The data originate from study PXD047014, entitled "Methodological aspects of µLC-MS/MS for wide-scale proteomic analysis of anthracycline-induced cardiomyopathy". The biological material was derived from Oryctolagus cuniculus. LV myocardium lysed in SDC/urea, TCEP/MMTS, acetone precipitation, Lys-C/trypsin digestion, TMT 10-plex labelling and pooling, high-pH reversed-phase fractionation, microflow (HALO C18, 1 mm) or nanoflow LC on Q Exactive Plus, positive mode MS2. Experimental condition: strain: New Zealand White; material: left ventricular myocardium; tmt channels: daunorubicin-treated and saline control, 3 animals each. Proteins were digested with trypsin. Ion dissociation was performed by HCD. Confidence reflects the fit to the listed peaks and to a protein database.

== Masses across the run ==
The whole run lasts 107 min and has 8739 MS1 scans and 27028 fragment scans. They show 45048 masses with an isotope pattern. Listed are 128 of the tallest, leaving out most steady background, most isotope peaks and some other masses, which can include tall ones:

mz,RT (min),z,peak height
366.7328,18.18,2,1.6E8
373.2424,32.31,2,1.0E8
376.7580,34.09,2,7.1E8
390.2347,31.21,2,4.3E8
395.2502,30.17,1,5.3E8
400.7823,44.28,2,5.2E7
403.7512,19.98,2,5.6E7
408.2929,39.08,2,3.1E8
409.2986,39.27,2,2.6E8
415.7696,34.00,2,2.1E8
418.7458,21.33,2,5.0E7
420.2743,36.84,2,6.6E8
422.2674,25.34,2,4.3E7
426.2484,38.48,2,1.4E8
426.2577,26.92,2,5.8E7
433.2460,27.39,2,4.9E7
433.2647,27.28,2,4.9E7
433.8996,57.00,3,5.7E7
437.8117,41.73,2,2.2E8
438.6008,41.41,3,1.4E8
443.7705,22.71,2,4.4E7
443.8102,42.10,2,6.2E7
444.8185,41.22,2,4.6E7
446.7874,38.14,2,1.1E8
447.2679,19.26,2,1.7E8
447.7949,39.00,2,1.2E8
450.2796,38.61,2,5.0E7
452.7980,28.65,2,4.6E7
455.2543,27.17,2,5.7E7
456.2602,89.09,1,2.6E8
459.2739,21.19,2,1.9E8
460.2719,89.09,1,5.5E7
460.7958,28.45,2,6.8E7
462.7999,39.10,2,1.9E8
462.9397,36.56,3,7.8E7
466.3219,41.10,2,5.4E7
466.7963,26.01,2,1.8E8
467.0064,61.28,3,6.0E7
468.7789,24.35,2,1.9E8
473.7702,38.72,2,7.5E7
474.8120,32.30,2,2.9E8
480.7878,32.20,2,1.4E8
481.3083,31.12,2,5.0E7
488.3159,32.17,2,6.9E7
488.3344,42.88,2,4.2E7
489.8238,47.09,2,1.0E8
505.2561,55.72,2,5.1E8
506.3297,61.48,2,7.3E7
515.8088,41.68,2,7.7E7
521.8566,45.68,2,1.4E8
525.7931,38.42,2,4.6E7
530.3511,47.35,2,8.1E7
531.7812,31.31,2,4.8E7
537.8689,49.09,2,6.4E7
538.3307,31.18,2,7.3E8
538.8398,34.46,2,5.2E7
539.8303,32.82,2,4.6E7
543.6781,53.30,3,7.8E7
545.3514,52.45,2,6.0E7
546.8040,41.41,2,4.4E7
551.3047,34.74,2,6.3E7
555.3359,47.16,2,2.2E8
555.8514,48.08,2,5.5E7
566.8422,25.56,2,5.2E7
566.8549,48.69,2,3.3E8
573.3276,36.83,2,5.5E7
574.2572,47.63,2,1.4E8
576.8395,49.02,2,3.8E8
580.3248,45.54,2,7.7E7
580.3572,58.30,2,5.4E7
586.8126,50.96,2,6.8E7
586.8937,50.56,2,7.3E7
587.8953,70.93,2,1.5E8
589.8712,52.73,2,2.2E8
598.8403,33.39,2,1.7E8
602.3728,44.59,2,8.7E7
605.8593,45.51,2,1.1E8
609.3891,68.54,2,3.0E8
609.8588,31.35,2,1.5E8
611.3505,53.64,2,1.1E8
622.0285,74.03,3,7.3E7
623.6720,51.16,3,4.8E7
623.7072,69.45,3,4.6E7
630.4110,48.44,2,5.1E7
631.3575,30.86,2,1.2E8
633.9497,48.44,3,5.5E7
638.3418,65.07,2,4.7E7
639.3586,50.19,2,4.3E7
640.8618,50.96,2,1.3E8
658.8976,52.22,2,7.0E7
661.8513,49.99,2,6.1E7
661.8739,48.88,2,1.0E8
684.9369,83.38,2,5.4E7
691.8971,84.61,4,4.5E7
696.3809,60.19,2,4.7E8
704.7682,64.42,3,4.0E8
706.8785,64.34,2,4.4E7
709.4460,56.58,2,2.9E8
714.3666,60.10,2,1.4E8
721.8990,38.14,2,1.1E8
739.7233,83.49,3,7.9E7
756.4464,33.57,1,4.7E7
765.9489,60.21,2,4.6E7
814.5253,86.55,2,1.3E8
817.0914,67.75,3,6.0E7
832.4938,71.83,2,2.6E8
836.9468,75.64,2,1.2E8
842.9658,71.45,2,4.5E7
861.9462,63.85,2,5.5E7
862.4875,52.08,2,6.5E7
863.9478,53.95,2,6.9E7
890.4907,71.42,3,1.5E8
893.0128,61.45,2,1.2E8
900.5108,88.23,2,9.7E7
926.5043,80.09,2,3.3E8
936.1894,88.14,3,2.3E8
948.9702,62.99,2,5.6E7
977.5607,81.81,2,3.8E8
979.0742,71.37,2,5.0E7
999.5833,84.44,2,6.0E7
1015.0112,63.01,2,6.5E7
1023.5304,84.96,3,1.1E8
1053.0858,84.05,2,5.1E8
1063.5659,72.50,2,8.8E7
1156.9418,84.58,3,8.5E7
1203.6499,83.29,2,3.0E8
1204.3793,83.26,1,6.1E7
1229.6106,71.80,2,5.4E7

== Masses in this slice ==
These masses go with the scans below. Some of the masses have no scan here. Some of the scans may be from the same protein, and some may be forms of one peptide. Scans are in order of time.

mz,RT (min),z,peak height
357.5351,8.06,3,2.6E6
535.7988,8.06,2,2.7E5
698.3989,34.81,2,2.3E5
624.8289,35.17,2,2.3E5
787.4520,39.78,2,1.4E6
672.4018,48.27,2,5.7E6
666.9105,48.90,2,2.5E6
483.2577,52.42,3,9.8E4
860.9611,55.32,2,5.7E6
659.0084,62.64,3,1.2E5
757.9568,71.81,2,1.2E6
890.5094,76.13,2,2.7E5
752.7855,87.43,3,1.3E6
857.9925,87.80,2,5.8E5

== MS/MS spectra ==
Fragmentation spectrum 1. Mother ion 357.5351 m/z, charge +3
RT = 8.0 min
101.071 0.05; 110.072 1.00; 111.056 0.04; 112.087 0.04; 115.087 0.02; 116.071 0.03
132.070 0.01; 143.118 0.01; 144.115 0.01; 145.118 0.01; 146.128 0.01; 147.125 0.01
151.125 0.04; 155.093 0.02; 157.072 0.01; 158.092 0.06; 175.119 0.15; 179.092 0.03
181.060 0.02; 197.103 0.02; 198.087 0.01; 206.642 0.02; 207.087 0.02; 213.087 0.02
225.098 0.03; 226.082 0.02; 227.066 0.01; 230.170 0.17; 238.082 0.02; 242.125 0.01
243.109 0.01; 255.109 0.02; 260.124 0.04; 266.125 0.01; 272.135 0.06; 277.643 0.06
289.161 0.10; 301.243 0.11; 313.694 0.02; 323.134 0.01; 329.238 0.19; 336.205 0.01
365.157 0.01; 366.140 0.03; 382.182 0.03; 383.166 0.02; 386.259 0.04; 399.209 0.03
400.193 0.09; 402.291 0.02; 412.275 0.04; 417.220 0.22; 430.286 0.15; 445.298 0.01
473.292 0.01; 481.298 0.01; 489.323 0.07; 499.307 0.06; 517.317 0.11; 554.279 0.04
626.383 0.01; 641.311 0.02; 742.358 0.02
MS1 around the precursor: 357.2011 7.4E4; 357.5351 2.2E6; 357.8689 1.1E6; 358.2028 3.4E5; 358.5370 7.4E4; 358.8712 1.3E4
Matched peaks:
y1 175.119
y2 289.161
y3 417.220
y4 554.279
y4^2+ 277.643
y5 641.311
y6 742.358
b1 329.238
b2 430.286
b3 517.317
y1-NH3 158.092
y2-NH3 272.135
y3-H2O 399.209
y3-NH3 400.193
b2-H2O 412.275
b3-H2O 499.307
a1 301.243
a2 402.291
a3 489.323
int SH-CO 197.103
int SH-H2O 207.087
int SH 225.098
int QN 243.109
int HQ 266.125
imm(Q) 101.071
imm(H) 110.072
imm(R-NH3) 112.087
tag ion 230.170
Ranked matches:
- [+229.1629]-VTSHQNR (99%)
From: Ubiquitin-like modifier-activating enzyme 1 (UBA1, Q29504)

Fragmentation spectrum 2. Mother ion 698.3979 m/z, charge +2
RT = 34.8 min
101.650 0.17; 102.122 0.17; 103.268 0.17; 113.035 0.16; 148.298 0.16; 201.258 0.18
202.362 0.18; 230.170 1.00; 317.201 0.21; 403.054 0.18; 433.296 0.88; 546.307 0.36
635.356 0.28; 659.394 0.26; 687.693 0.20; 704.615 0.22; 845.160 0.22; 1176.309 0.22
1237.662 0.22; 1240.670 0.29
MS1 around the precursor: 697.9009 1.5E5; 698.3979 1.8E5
Matched peaks:
y2 433.296
y4 635.356
b1 317.201
b3 546.307
b4 659.394
tag ion 230.170
Ranked matches:
- [+229.1629]-STQLTSDGK[+229.1629] picked at isotope +1 (99%)
From: Multidrug resistance-associated protein 4 (ABCC4, G1T7S5)

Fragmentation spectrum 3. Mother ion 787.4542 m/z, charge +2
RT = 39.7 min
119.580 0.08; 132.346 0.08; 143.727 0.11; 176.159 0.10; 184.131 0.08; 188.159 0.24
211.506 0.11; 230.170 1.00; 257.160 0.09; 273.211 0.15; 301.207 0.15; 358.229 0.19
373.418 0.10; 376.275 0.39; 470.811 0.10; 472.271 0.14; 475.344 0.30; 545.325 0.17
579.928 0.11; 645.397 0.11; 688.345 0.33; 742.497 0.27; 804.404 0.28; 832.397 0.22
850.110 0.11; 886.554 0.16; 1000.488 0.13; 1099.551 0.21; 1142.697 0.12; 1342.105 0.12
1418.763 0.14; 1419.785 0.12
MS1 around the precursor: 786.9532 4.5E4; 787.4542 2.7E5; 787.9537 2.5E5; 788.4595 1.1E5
Matched peaks:
y1 376.275
y2 475.344
y5 742.497
y7 886.554
b1 301.207
b2 358.229
b3 472.271
b5 688.345
b7 832.397
b9 1000.488
b10 1099.551
a1 273.211
a7 804.404
tag ion 230.170
Ranked matches:
- [+229.1629]-AGNTDGSPAVVK[+229.1629] (99%)
From: Chloride channel CLIC-like protein 1 (CLCC1, G1SIT0)

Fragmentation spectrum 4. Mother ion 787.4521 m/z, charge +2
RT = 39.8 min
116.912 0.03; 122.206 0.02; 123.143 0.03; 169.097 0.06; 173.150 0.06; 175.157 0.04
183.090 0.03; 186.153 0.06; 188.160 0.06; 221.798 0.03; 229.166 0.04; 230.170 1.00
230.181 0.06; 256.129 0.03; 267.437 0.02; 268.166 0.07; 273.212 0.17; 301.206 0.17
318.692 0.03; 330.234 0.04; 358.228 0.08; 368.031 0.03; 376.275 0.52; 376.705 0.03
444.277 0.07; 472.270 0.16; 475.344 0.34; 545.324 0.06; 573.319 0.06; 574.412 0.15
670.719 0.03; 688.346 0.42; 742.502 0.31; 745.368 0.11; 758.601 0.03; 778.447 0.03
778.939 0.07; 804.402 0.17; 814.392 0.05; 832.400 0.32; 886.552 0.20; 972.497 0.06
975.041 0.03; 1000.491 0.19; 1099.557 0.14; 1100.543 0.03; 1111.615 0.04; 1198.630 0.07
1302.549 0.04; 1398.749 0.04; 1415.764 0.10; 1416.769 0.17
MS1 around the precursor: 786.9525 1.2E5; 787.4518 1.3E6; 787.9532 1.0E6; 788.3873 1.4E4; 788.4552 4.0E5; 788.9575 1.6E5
The same precursor as scan 3 and at about the same time. Recurring here: that scan's b5, b7, b9, b10, y1, y2, y5 and y7.
Matched peaks:
y1 376.275
y2 475.344
y3 574.412
y5 742.502
y7 886.552
b1 301.206
b2 358.228
b3 472.270
b4 573.319
b5 688.346
b6 745.368
b7 832.400
b9 1000.491
b10 1099.557
b11 1198.630
b7-H2O 814.392
a1 273.212
a2 330.234
a3 444.277
a4 545.324
a7 804.402
a9 972.497
precursor-H2O^2+ 778.447
precursor-NH3^2+ 778.939
int PA 169.097
int SPA 256.129
int PAV 268.166
tag ion 230.170
Ranked matches:
- [+229.1629]-AGNTDGSPAVVK[+229.1629] (99%)
From: Chloride channel CLIC-like protein 1 (CLCC1, G1SIT0)

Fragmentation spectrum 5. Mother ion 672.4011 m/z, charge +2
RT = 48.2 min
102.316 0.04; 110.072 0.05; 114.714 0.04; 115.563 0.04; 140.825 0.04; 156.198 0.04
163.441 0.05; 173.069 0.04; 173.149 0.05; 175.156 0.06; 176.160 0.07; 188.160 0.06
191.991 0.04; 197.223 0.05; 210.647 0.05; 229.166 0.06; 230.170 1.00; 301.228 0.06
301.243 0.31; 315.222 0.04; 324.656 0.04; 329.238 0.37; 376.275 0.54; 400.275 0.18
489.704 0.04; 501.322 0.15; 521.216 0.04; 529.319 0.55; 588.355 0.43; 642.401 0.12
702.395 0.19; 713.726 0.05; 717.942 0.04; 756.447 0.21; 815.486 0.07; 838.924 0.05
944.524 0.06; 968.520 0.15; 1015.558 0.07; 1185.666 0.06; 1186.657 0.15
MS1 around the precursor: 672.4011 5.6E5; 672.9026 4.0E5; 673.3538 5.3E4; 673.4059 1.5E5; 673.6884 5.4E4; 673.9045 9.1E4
Matched peaks:
y1 376.275
y3 588.355
y4 702.395
y5 815.486
y6 944.524
y7 1015.558
b1 329.238
b2 400.275
b3 529.319
b4 642.401
b5 756.447
b7 968.520
a1 301.243
a3 501.322
tag ion 230.170
Ranked matches:
- [+229.1629]-VAELNPDK[+229.1629] (99%)
From: Sulfide:quinone oxidoreductase, mitochondrial (SQOR, A0A5F9C3S9)

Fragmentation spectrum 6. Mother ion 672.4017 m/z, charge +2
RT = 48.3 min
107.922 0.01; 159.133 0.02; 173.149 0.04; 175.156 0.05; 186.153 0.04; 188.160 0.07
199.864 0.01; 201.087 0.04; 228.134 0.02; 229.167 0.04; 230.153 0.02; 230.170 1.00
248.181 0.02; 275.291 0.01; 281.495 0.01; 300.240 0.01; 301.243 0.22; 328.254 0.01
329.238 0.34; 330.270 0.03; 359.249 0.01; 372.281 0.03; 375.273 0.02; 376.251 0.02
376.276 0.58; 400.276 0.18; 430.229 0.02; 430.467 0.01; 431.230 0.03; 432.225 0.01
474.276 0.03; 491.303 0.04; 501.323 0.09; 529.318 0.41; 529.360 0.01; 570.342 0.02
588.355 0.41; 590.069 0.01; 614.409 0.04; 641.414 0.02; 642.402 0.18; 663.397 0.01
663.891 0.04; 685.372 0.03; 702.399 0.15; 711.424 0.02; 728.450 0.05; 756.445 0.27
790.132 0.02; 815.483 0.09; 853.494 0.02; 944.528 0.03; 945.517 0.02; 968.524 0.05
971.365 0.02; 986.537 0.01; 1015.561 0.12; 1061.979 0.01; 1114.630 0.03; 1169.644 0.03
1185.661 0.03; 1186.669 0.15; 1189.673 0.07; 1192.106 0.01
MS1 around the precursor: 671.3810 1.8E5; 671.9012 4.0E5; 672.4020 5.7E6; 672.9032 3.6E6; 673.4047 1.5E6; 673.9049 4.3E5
Same precursor as scan 5 and at about the same time. Shared peaks include that scan's b5, b7, y1, y3, y4, y5, y6 and y7.
Matched peaks:
y1 376.276
y2 491.303
y3 588.355
y4 702.399
y5 815.483
y6 944.528
y7 1015.561
b1 329.238
b2 400.276
b3 529.318
b4 642.402
b5 756.445
b6 853.494
b7 968.524
y1-NH3 359.249
y2-NH3 474.276
y3-H2O 570.342
y4-NH3 685.372
a1 301.243
a2 372.281
a3 501.323
a4 614.409
a5 728.450
precursor-H2O^2+ 663.397
precursor-NH3^2+ 663.891
int AE 201.087
int LN 228.134
tag ion 230.170
Ranked matches:
- [+229.1629]-VAELNPDK[+229.1629] (99%)
From: Sulfide:quinone oxidoreductase, mitochondrial (SQOR, A0A5F9C3S9)

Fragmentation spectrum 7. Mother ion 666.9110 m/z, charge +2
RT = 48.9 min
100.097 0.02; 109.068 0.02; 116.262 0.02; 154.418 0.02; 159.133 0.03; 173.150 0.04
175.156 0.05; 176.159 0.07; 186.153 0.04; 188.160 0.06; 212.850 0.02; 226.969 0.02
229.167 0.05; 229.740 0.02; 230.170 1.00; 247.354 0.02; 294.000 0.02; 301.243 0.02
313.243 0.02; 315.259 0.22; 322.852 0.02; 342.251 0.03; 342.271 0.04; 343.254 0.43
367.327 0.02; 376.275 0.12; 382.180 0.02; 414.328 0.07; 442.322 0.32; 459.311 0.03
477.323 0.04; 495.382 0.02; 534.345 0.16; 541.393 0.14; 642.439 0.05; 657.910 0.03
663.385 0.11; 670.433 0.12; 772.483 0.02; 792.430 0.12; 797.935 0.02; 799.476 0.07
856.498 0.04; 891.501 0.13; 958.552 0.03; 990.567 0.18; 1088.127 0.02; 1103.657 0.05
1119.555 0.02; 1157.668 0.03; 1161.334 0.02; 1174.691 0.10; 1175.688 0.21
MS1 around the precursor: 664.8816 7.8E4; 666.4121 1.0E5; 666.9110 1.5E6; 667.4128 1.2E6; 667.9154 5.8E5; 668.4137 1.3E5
Matched peaks:
y1 376.275
y2 477.323
y3 534.345
y4 663.385
y5 792.430
y6 891.501
y7 990.567
b1 343.254
b2 442.322
b3 541.393
b4 670.433
b5 799.476
b6 856.498
y2-H2O 459.311
a1 315.259
a2 414.328
a4 642.439
precursor-H2O^2+ 657.910
tag ion 230.170
Ranked matches:
- [+229.1629]-IVVEEGTK[+229.1629] (99%)
From: Dihydrolipoamide acetyltransferase component of pyruvate dehydrogenase complex (PDHX, G1SU97)

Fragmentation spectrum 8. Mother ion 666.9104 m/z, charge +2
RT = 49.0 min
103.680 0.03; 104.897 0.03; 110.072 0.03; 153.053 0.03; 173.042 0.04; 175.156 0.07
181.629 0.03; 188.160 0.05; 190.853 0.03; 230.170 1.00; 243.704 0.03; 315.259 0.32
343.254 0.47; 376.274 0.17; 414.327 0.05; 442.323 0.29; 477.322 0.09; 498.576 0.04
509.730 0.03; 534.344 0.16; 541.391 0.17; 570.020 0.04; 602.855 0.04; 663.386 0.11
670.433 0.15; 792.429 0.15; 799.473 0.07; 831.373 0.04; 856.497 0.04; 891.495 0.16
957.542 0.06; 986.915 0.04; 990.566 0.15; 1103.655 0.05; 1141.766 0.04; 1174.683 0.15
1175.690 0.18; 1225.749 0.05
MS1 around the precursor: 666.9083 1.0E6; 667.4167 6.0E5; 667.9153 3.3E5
The same precursor as scan 7 and at about the same time. Shared peaks include scan 7's b6, y1, y2, y3, y4, y5, y6 and y7.
Matched peaks:
y1 376.274
y2 477.322
y3 534.344
y4 663.386
y5 792.429
y6 891.495
y7 990.566
b1 343.254
b2 442.323
b3 541.391
b4 670.433
b5 799.473
b6 856.497
b7 957.542
a1 315.259
a2 414.327
tag ion 230.170
Ranked matches:
- [+229.1629]-IVVEEGTK[+229.1629] (99%)
From: Dihydrolipoamide acetyltransferase component of pyruvate dehydrogenase complex (PDHX, G1SU97)

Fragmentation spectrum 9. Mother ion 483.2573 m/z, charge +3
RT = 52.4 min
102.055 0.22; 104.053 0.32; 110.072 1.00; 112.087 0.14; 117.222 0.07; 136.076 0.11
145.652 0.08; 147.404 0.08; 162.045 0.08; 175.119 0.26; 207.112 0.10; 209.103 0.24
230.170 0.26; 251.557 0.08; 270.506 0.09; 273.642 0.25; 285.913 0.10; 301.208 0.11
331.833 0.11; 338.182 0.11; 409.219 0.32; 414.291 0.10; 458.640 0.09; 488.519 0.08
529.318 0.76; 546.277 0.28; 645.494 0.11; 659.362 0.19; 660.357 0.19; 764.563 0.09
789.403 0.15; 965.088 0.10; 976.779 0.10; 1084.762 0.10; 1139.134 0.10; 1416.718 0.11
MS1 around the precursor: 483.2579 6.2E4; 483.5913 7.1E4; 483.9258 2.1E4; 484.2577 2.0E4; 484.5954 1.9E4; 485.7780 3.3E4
Matched peaks:
y1 175.119
y2 338.182
y3 409.219
y4 546.277
y4^2+ 273.642
y5 659.362
b1 301.208
b2 414.291
b3 529.318
b4 660.357
b5 789.403
int HA 209.103
imm(E) 102.055
imm(M) 104.053
imm(H) 110.072
imm(R-NH3) 112.087
imm(Y) 136.076
tag ion 230.170
Ranked matches:
- [+229.1629]-ALDMEIHAYR (99%)
From: Prelamin-A/C (LMNA, G1SYD6)

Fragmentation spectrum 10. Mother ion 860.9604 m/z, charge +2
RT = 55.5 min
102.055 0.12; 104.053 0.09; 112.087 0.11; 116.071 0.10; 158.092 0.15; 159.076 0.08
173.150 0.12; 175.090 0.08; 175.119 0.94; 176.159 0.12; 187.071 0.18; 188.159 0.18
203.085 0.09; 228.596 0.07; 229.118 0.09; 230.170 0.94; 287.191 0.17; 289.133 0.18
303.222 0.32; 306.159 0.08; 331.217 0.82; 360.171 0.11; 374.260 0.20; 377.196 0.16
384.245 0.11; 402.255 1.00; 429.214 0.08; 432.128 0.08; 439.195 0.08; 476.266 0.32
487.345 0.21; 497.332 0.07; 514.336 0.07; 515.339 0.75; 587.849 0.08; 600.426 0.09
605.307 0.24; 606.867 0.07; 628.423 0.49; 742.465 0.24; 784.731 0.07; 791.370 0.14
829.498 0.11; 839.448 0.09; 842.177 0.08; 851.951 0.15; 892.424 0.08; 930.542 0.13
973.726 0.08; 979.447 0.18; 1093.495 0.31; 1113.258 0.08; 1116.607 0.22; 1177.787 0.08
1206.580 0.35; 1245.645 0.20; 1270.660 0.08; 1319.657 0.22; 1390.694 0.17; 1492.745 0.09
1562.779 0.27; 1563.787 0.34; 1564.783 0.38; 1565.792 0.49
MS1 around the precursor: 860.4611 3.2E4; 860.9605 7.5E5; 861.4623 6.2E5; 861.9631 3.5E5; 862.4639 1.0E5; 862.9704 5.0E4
Matched peaks:
y1 175.119
y2 306.159
y3 377.196
y4 476.266
y5 605.307
y7 791.370
y8 892.424
y9 979.447
y10 1093.495
y11 1206.580
y12 1319.657
y13 1390.694
b1 331.217
b2 402.255
b3 515.339
b4 628.423
b5 742.465
b6 829.498
b7 930.542
b9 1116.607
b10 1245.645
y1-NH3 158.092
y2-NH3 289.133
y3-NH3 360.171
b2-H2O 384.245
b3-H2O 497.332
a1 303.222
a2 374.260
a3 487.345
a4 600.426
precursor-H2O^2+ 851.951
int TG 159.076
int AM-CO 175.090
int GE 187.071
int AM 203.085
int EV 229.118
imm(E) 102.055
imm(M) 104.053
imm(R-NH3) 112.087
tag ion 230.170
Ranked matches:
- [+229.1629]-TALINSTGEEVAMR (99%)
From: Prelamin-A/C (LMNA, G1SYD6)

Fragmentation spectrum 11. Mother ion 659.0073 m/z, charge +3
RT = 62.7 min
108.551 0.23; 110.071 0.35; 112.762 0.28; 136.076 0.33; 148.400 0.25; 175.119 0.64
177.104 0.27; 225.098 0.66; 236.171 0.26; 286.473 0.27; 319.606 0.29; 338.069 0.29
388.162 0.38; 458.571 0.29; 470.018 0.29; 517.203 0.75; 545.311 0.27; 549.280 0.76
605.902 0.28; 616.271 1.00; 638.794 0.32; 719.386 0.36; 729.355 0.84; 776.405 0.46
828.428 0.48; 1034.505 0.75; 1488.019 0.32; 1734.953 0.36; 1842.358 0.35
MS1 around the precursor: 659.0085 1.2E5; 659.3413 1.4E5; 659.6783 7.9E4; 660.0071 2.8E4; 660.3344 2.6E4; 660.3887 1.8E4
Matched peaks:
y1 175.119
y5 549.280
y7 719.386
y8 776.405
y12 1034.505
b2 225.098
b3 388.162
b4 517.203
b5 616.271
b6 729.355
b7 828.428
imm(H) 110.071
imm(Y) 136.076
Ranked matches:
- SHYEVLVLGGGSGGITMAAR (99%)
From: Sulfide:quinone oxidoreductase, mitochondrial (SQOR, A0A5F9C3S9)

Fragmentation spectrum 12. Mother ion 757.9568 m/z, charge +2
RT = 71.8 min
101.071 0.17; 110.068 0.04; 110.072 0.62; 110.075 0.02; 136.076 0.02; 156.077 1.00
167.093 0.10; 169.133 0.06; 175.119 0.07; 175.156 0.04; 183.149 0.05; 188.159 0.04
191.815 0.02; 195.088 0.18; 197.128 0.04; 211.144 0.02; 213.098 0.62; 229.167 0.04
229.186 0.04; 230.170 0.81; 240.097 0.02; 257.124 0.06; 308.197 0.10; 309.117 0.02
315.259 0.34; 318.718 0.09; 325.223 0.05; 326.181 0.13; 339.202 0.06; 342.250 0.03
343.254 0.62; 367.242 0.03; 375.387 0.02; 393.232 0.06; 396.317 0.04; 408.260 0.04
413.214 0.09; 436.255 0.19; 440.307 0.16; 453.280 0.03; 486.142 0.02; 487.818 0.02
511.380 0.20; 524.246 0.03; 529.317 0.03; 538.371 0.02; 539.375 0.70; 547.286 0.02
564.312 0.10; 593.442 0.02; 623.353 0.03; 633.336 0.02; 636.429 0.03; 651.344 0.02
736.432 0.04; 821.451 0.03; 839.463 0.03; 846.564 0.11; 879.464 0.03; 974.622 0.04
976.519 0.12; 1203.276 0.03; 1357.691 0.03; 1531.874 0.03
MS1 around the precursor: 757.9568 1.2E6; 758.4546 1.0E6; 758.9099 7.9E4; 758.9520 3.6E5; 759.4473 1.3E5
Matched peaks:
y1 156.077
y2 213.098
y3 326.181
y4 413.214
y8 879.464
y9 976.519
b1 343.254
b2 440.307
b3 539.375
b4 636.429
b6 846.564
b7 974.622
y2-H2O 195.088
y5-NH3 524.246
a1 315.259
a3 511.380
int PV-CO 169.133
int PL-CO 183.149
int PV 197.128
int PL 211.144
int QQ 257.124
int PPL 308.197
int PLQ 339.202
int PPLQ 436.255
int PPLQQ 564.312
int PPLQQS 651.344
imm(Q) 101.071
imm(H) 110.072
tag ion 230.170
Ranked matches:
- [+229.1629]-LPVPPLQQSLGH (90%)
From: Choline/carnitine acyltransferase domain-containing protein (A0A5F9DQ04)

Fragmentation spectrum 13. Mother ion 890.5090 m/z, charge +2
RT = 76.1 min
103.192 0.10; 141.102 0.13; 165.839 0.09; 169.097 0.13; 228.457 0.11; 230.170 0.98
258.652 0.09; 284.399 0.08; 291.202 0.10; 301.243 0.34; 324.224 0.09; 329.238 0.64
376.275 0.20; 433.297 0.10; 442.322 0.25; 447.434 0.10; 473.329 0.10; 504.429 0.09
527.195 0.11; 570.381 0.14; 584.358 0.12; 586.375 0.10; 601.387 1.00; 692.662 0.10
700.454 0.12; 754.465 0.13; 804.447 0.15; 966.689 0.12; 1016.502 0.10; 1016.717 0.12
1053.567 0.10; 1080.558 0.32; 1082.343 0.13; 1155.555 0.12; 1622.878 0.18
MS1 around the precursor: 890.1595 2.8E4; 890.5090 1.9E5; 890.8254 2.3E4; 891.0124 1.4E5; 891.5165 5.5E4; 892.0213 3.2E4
Matched peaks:
y1 376.275
y2 433.297
y4 601.387
y5 700.454
b1 329.238
b2 442.322
b4 586.375
b6 804.447
b8 1080.558
y4-NH3 584.358
a1 301.243
int PA-CO 141.102
int PA 169.097
tag ion 230.170
Ranked matches:
- [+229.1629]-VLSGMSFEVPAGK[+229.1629] (99%)
From: Iron-sulfur clusters transporter ABCB7, mitochondrial (ABCB7, G1TCH9)

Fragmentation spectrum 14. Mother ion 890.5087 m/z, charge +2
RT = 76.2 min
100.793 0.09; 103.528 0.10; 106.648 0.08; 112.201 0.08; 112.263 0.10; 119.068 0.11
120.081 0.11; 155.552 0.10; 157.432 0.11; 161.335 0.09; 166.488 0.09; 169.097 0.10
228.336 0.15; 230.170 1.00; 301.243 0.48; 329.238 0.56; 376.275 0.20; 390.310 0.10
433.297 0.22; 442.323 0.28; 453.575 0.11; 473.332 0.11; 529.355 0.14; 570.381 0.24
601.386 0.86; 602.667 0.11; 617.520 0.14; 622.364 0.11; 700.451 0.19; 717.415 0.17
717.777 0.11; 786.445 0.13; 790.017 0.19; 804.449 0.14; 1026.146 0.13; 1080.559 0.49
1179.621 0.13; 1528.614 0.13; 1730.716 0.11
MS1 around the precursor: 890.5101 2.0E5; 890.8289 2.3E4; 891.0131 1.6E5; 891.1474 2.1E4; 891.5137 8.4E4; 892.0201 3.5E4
The same precursor as scan 13 and at about the same time. Shared peaks include that scan's b1, b2, b6, b8, y1, y2, y4 and y5.
Matched peaks:
y1 376.275
y2 433.297
y4 601.386
y5 700.451
b1 329.238
b2 442.323
b3 529.355
b5 717.415
b6 804.449
b8 1080.559
b9 1179.621
b6-H2O 786.445
a1 301.243
int PA 169.097
imm(F) 120.081
tag ion 230.170
Ranked matches:
- [+229.1629]-VLSGMSFEVPAGK[+229.1629] (99%)
From: Iron-sulfur clusters transporter ABCB7, mitochondrial (ABCB7, G1TCH9)

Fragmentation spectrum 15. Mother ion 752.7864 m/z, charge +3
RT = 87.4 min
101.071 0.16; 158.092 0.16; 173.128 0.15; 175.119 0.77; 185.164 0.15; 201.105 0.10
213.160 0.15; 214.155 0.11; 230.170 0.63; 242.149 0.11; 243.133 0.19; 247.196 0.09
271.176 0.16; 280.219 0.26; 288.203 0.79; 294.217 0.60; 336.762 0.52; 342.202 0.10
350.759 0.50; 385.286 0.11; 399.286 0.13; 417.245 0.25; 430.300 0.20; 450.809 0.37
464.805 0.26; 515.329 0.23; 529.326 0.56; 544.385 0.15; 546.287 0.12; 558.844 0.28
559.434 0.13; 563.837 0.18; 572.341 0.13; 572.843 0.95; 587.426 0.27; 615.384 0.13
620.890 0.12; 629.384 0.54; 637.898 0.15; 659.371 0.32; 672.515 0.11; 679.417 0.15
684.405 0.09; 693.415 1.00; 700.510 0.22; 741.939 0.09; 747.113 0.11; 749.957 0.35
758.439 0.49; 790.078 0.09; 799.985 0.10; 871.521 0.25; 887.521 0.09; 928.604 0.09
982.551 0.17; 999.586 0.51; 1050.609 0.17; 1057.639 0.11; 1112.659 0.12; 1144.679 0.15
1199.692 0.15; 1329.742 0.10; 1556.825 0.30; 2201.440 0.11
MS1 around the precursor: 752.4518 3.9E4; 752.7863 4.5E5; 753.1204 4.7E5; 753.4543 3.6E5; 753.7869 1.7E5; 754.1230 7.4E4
Matched peaks:
y1 175.119
y2 288.203
y3 417.245
y4 546.287
y5 659.371
y6 758.439
y7 871.521
y8 999.586
y9 1112.659
y10 1199.692
y13 1556.825
b1 587.426
b1^2+ 294.217
b2 700.510
b2^2+ 350.759
b3^2+ 399.286
b4 928.604
b4^2+ 464.805
b5 1057.639
b5^2+ 529.326
b6 1144.679
b6^2+ 572.843
b7^2+ 629.384
b8^2+ 693.415
b9^2+ 749.957
y1-NH3 158.092
y2-NH3 271.176
y8-NH3 982.551
b6-H2O^2+ 563.837
b8-H2O^2+ 684.405
a1 559.434
a2 672.515
precursor-NH3^3+ 747.113
int IV-CO 185.164
int IV 213.160
int IQ-CO 214.155
int IQ 242.149
int LE 243.133
int VLE 342.202
imm(Q) 101.071
tag ion 230.170
Ranked matches:
- [+229.1629]-K[+229.1629]LPMESIQIVLEELR (99%)
From: Vacuolar protein-sorting-associated protein 25 (VPS25, A0A5F9CH05)

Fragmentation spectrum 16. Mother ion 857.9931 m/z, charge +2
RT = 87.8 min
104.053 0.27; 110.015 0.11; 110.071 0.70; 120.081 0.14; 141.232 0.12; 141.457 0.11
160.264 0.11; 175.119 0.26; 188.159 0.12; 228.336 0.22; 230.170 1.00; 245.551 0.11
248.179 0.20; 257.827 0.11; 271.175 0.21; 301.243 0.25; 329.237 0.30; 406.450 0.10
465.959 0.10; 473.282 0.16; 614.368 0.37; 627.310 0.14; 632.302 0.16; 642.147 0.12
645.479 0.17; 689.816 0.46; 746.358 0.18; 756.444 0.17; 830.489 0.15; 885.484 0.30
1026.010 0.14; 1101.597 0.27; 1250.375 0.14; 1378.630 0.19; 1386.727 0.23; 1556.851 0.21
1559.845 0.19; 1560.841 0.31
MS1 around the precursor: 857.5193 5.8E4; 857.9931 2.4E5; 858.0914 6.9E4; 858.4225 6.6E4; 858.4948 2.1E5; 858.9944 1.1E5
Matched peaks:
y1 175.119
y4 473.282
y7 830.489
y10 1101.597
y13 1386.727
b1 329.237
b4 614.368
b6 756.444
b7 885.484
y2-NH3 271.175
a1 301.243
imm(M) 104.053
tag ion 230.170
Ranked matches:
- [+229.1629]-VGIDAAEMLLANLR (90%)
From: RNA 3'-terminal phosphate cyclase (RTCA, A0A5F9CXV4)

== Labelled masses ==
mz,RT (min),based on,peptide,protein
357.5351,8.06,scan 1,[+229.1629]-VTSHQNR,UBA1
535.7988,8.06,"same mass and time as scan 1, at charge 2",[+229.1629]-VTSHQNR,UBA1
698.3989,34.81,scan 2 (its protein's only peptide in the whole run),[+229.1629]-STQLTSDGK[+229.1629] picked at isotope +1,ABCC4 (rests on one peptide)
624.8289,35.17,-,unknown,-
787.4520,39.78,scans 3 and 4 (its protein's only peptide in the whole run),[+229.1629]-AGNTDGSPAVVK[+229.1629],CLCC1 (rests on one peptide)
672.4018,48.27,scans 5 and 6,[+229.1629]-VAELNPDK[+229.1629],SQOR
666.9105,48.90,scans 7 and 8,[+229.1629]-IVVEEGTK[+229.1629],PDHX
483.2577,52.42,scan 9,[+229.1629]-ALDMEIHAYR,LMNA
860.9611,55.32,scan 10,[+229.1629]-TALINSTGEEVAMR,LMNA
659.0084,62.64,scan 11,SHYEVLVLGGGSGGITMAAR,SQOR
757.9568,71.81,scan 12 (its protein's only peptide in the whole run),[+229.1629]-LPVPPLQQSLGH,Choline/carnitine acyltransferase domain-containing protein (A0A5F9DQ04) (rests on one peptide)
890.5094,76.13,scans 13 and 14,[+229.1629]-VLSGMSFEVPAGK[+229.1629],ABCB7
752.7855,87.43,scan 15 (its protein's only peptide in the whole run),[+229.1629]-K[+229.1629]LPMESIQIVLEELR,VPS25 (rests on one peptide)
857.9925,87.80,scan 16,[+229.1629]-VGIDAAEMLLANLR,RTCA

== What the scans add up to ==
- Scans 5, 6 and 11: 2 peptides of Sulfide:quinone oxidoreductase, mitochondrial (SQOR, A0A5F9C3S9). These scans cover residues 42-61 and 118-125 of its 458 residues.
- Scans 9 and 10: 2 peptides of Prelamin-A/C (LMNA, G1SYD6). These scans cover residues 409-418 and 568-581 of its 704 residues.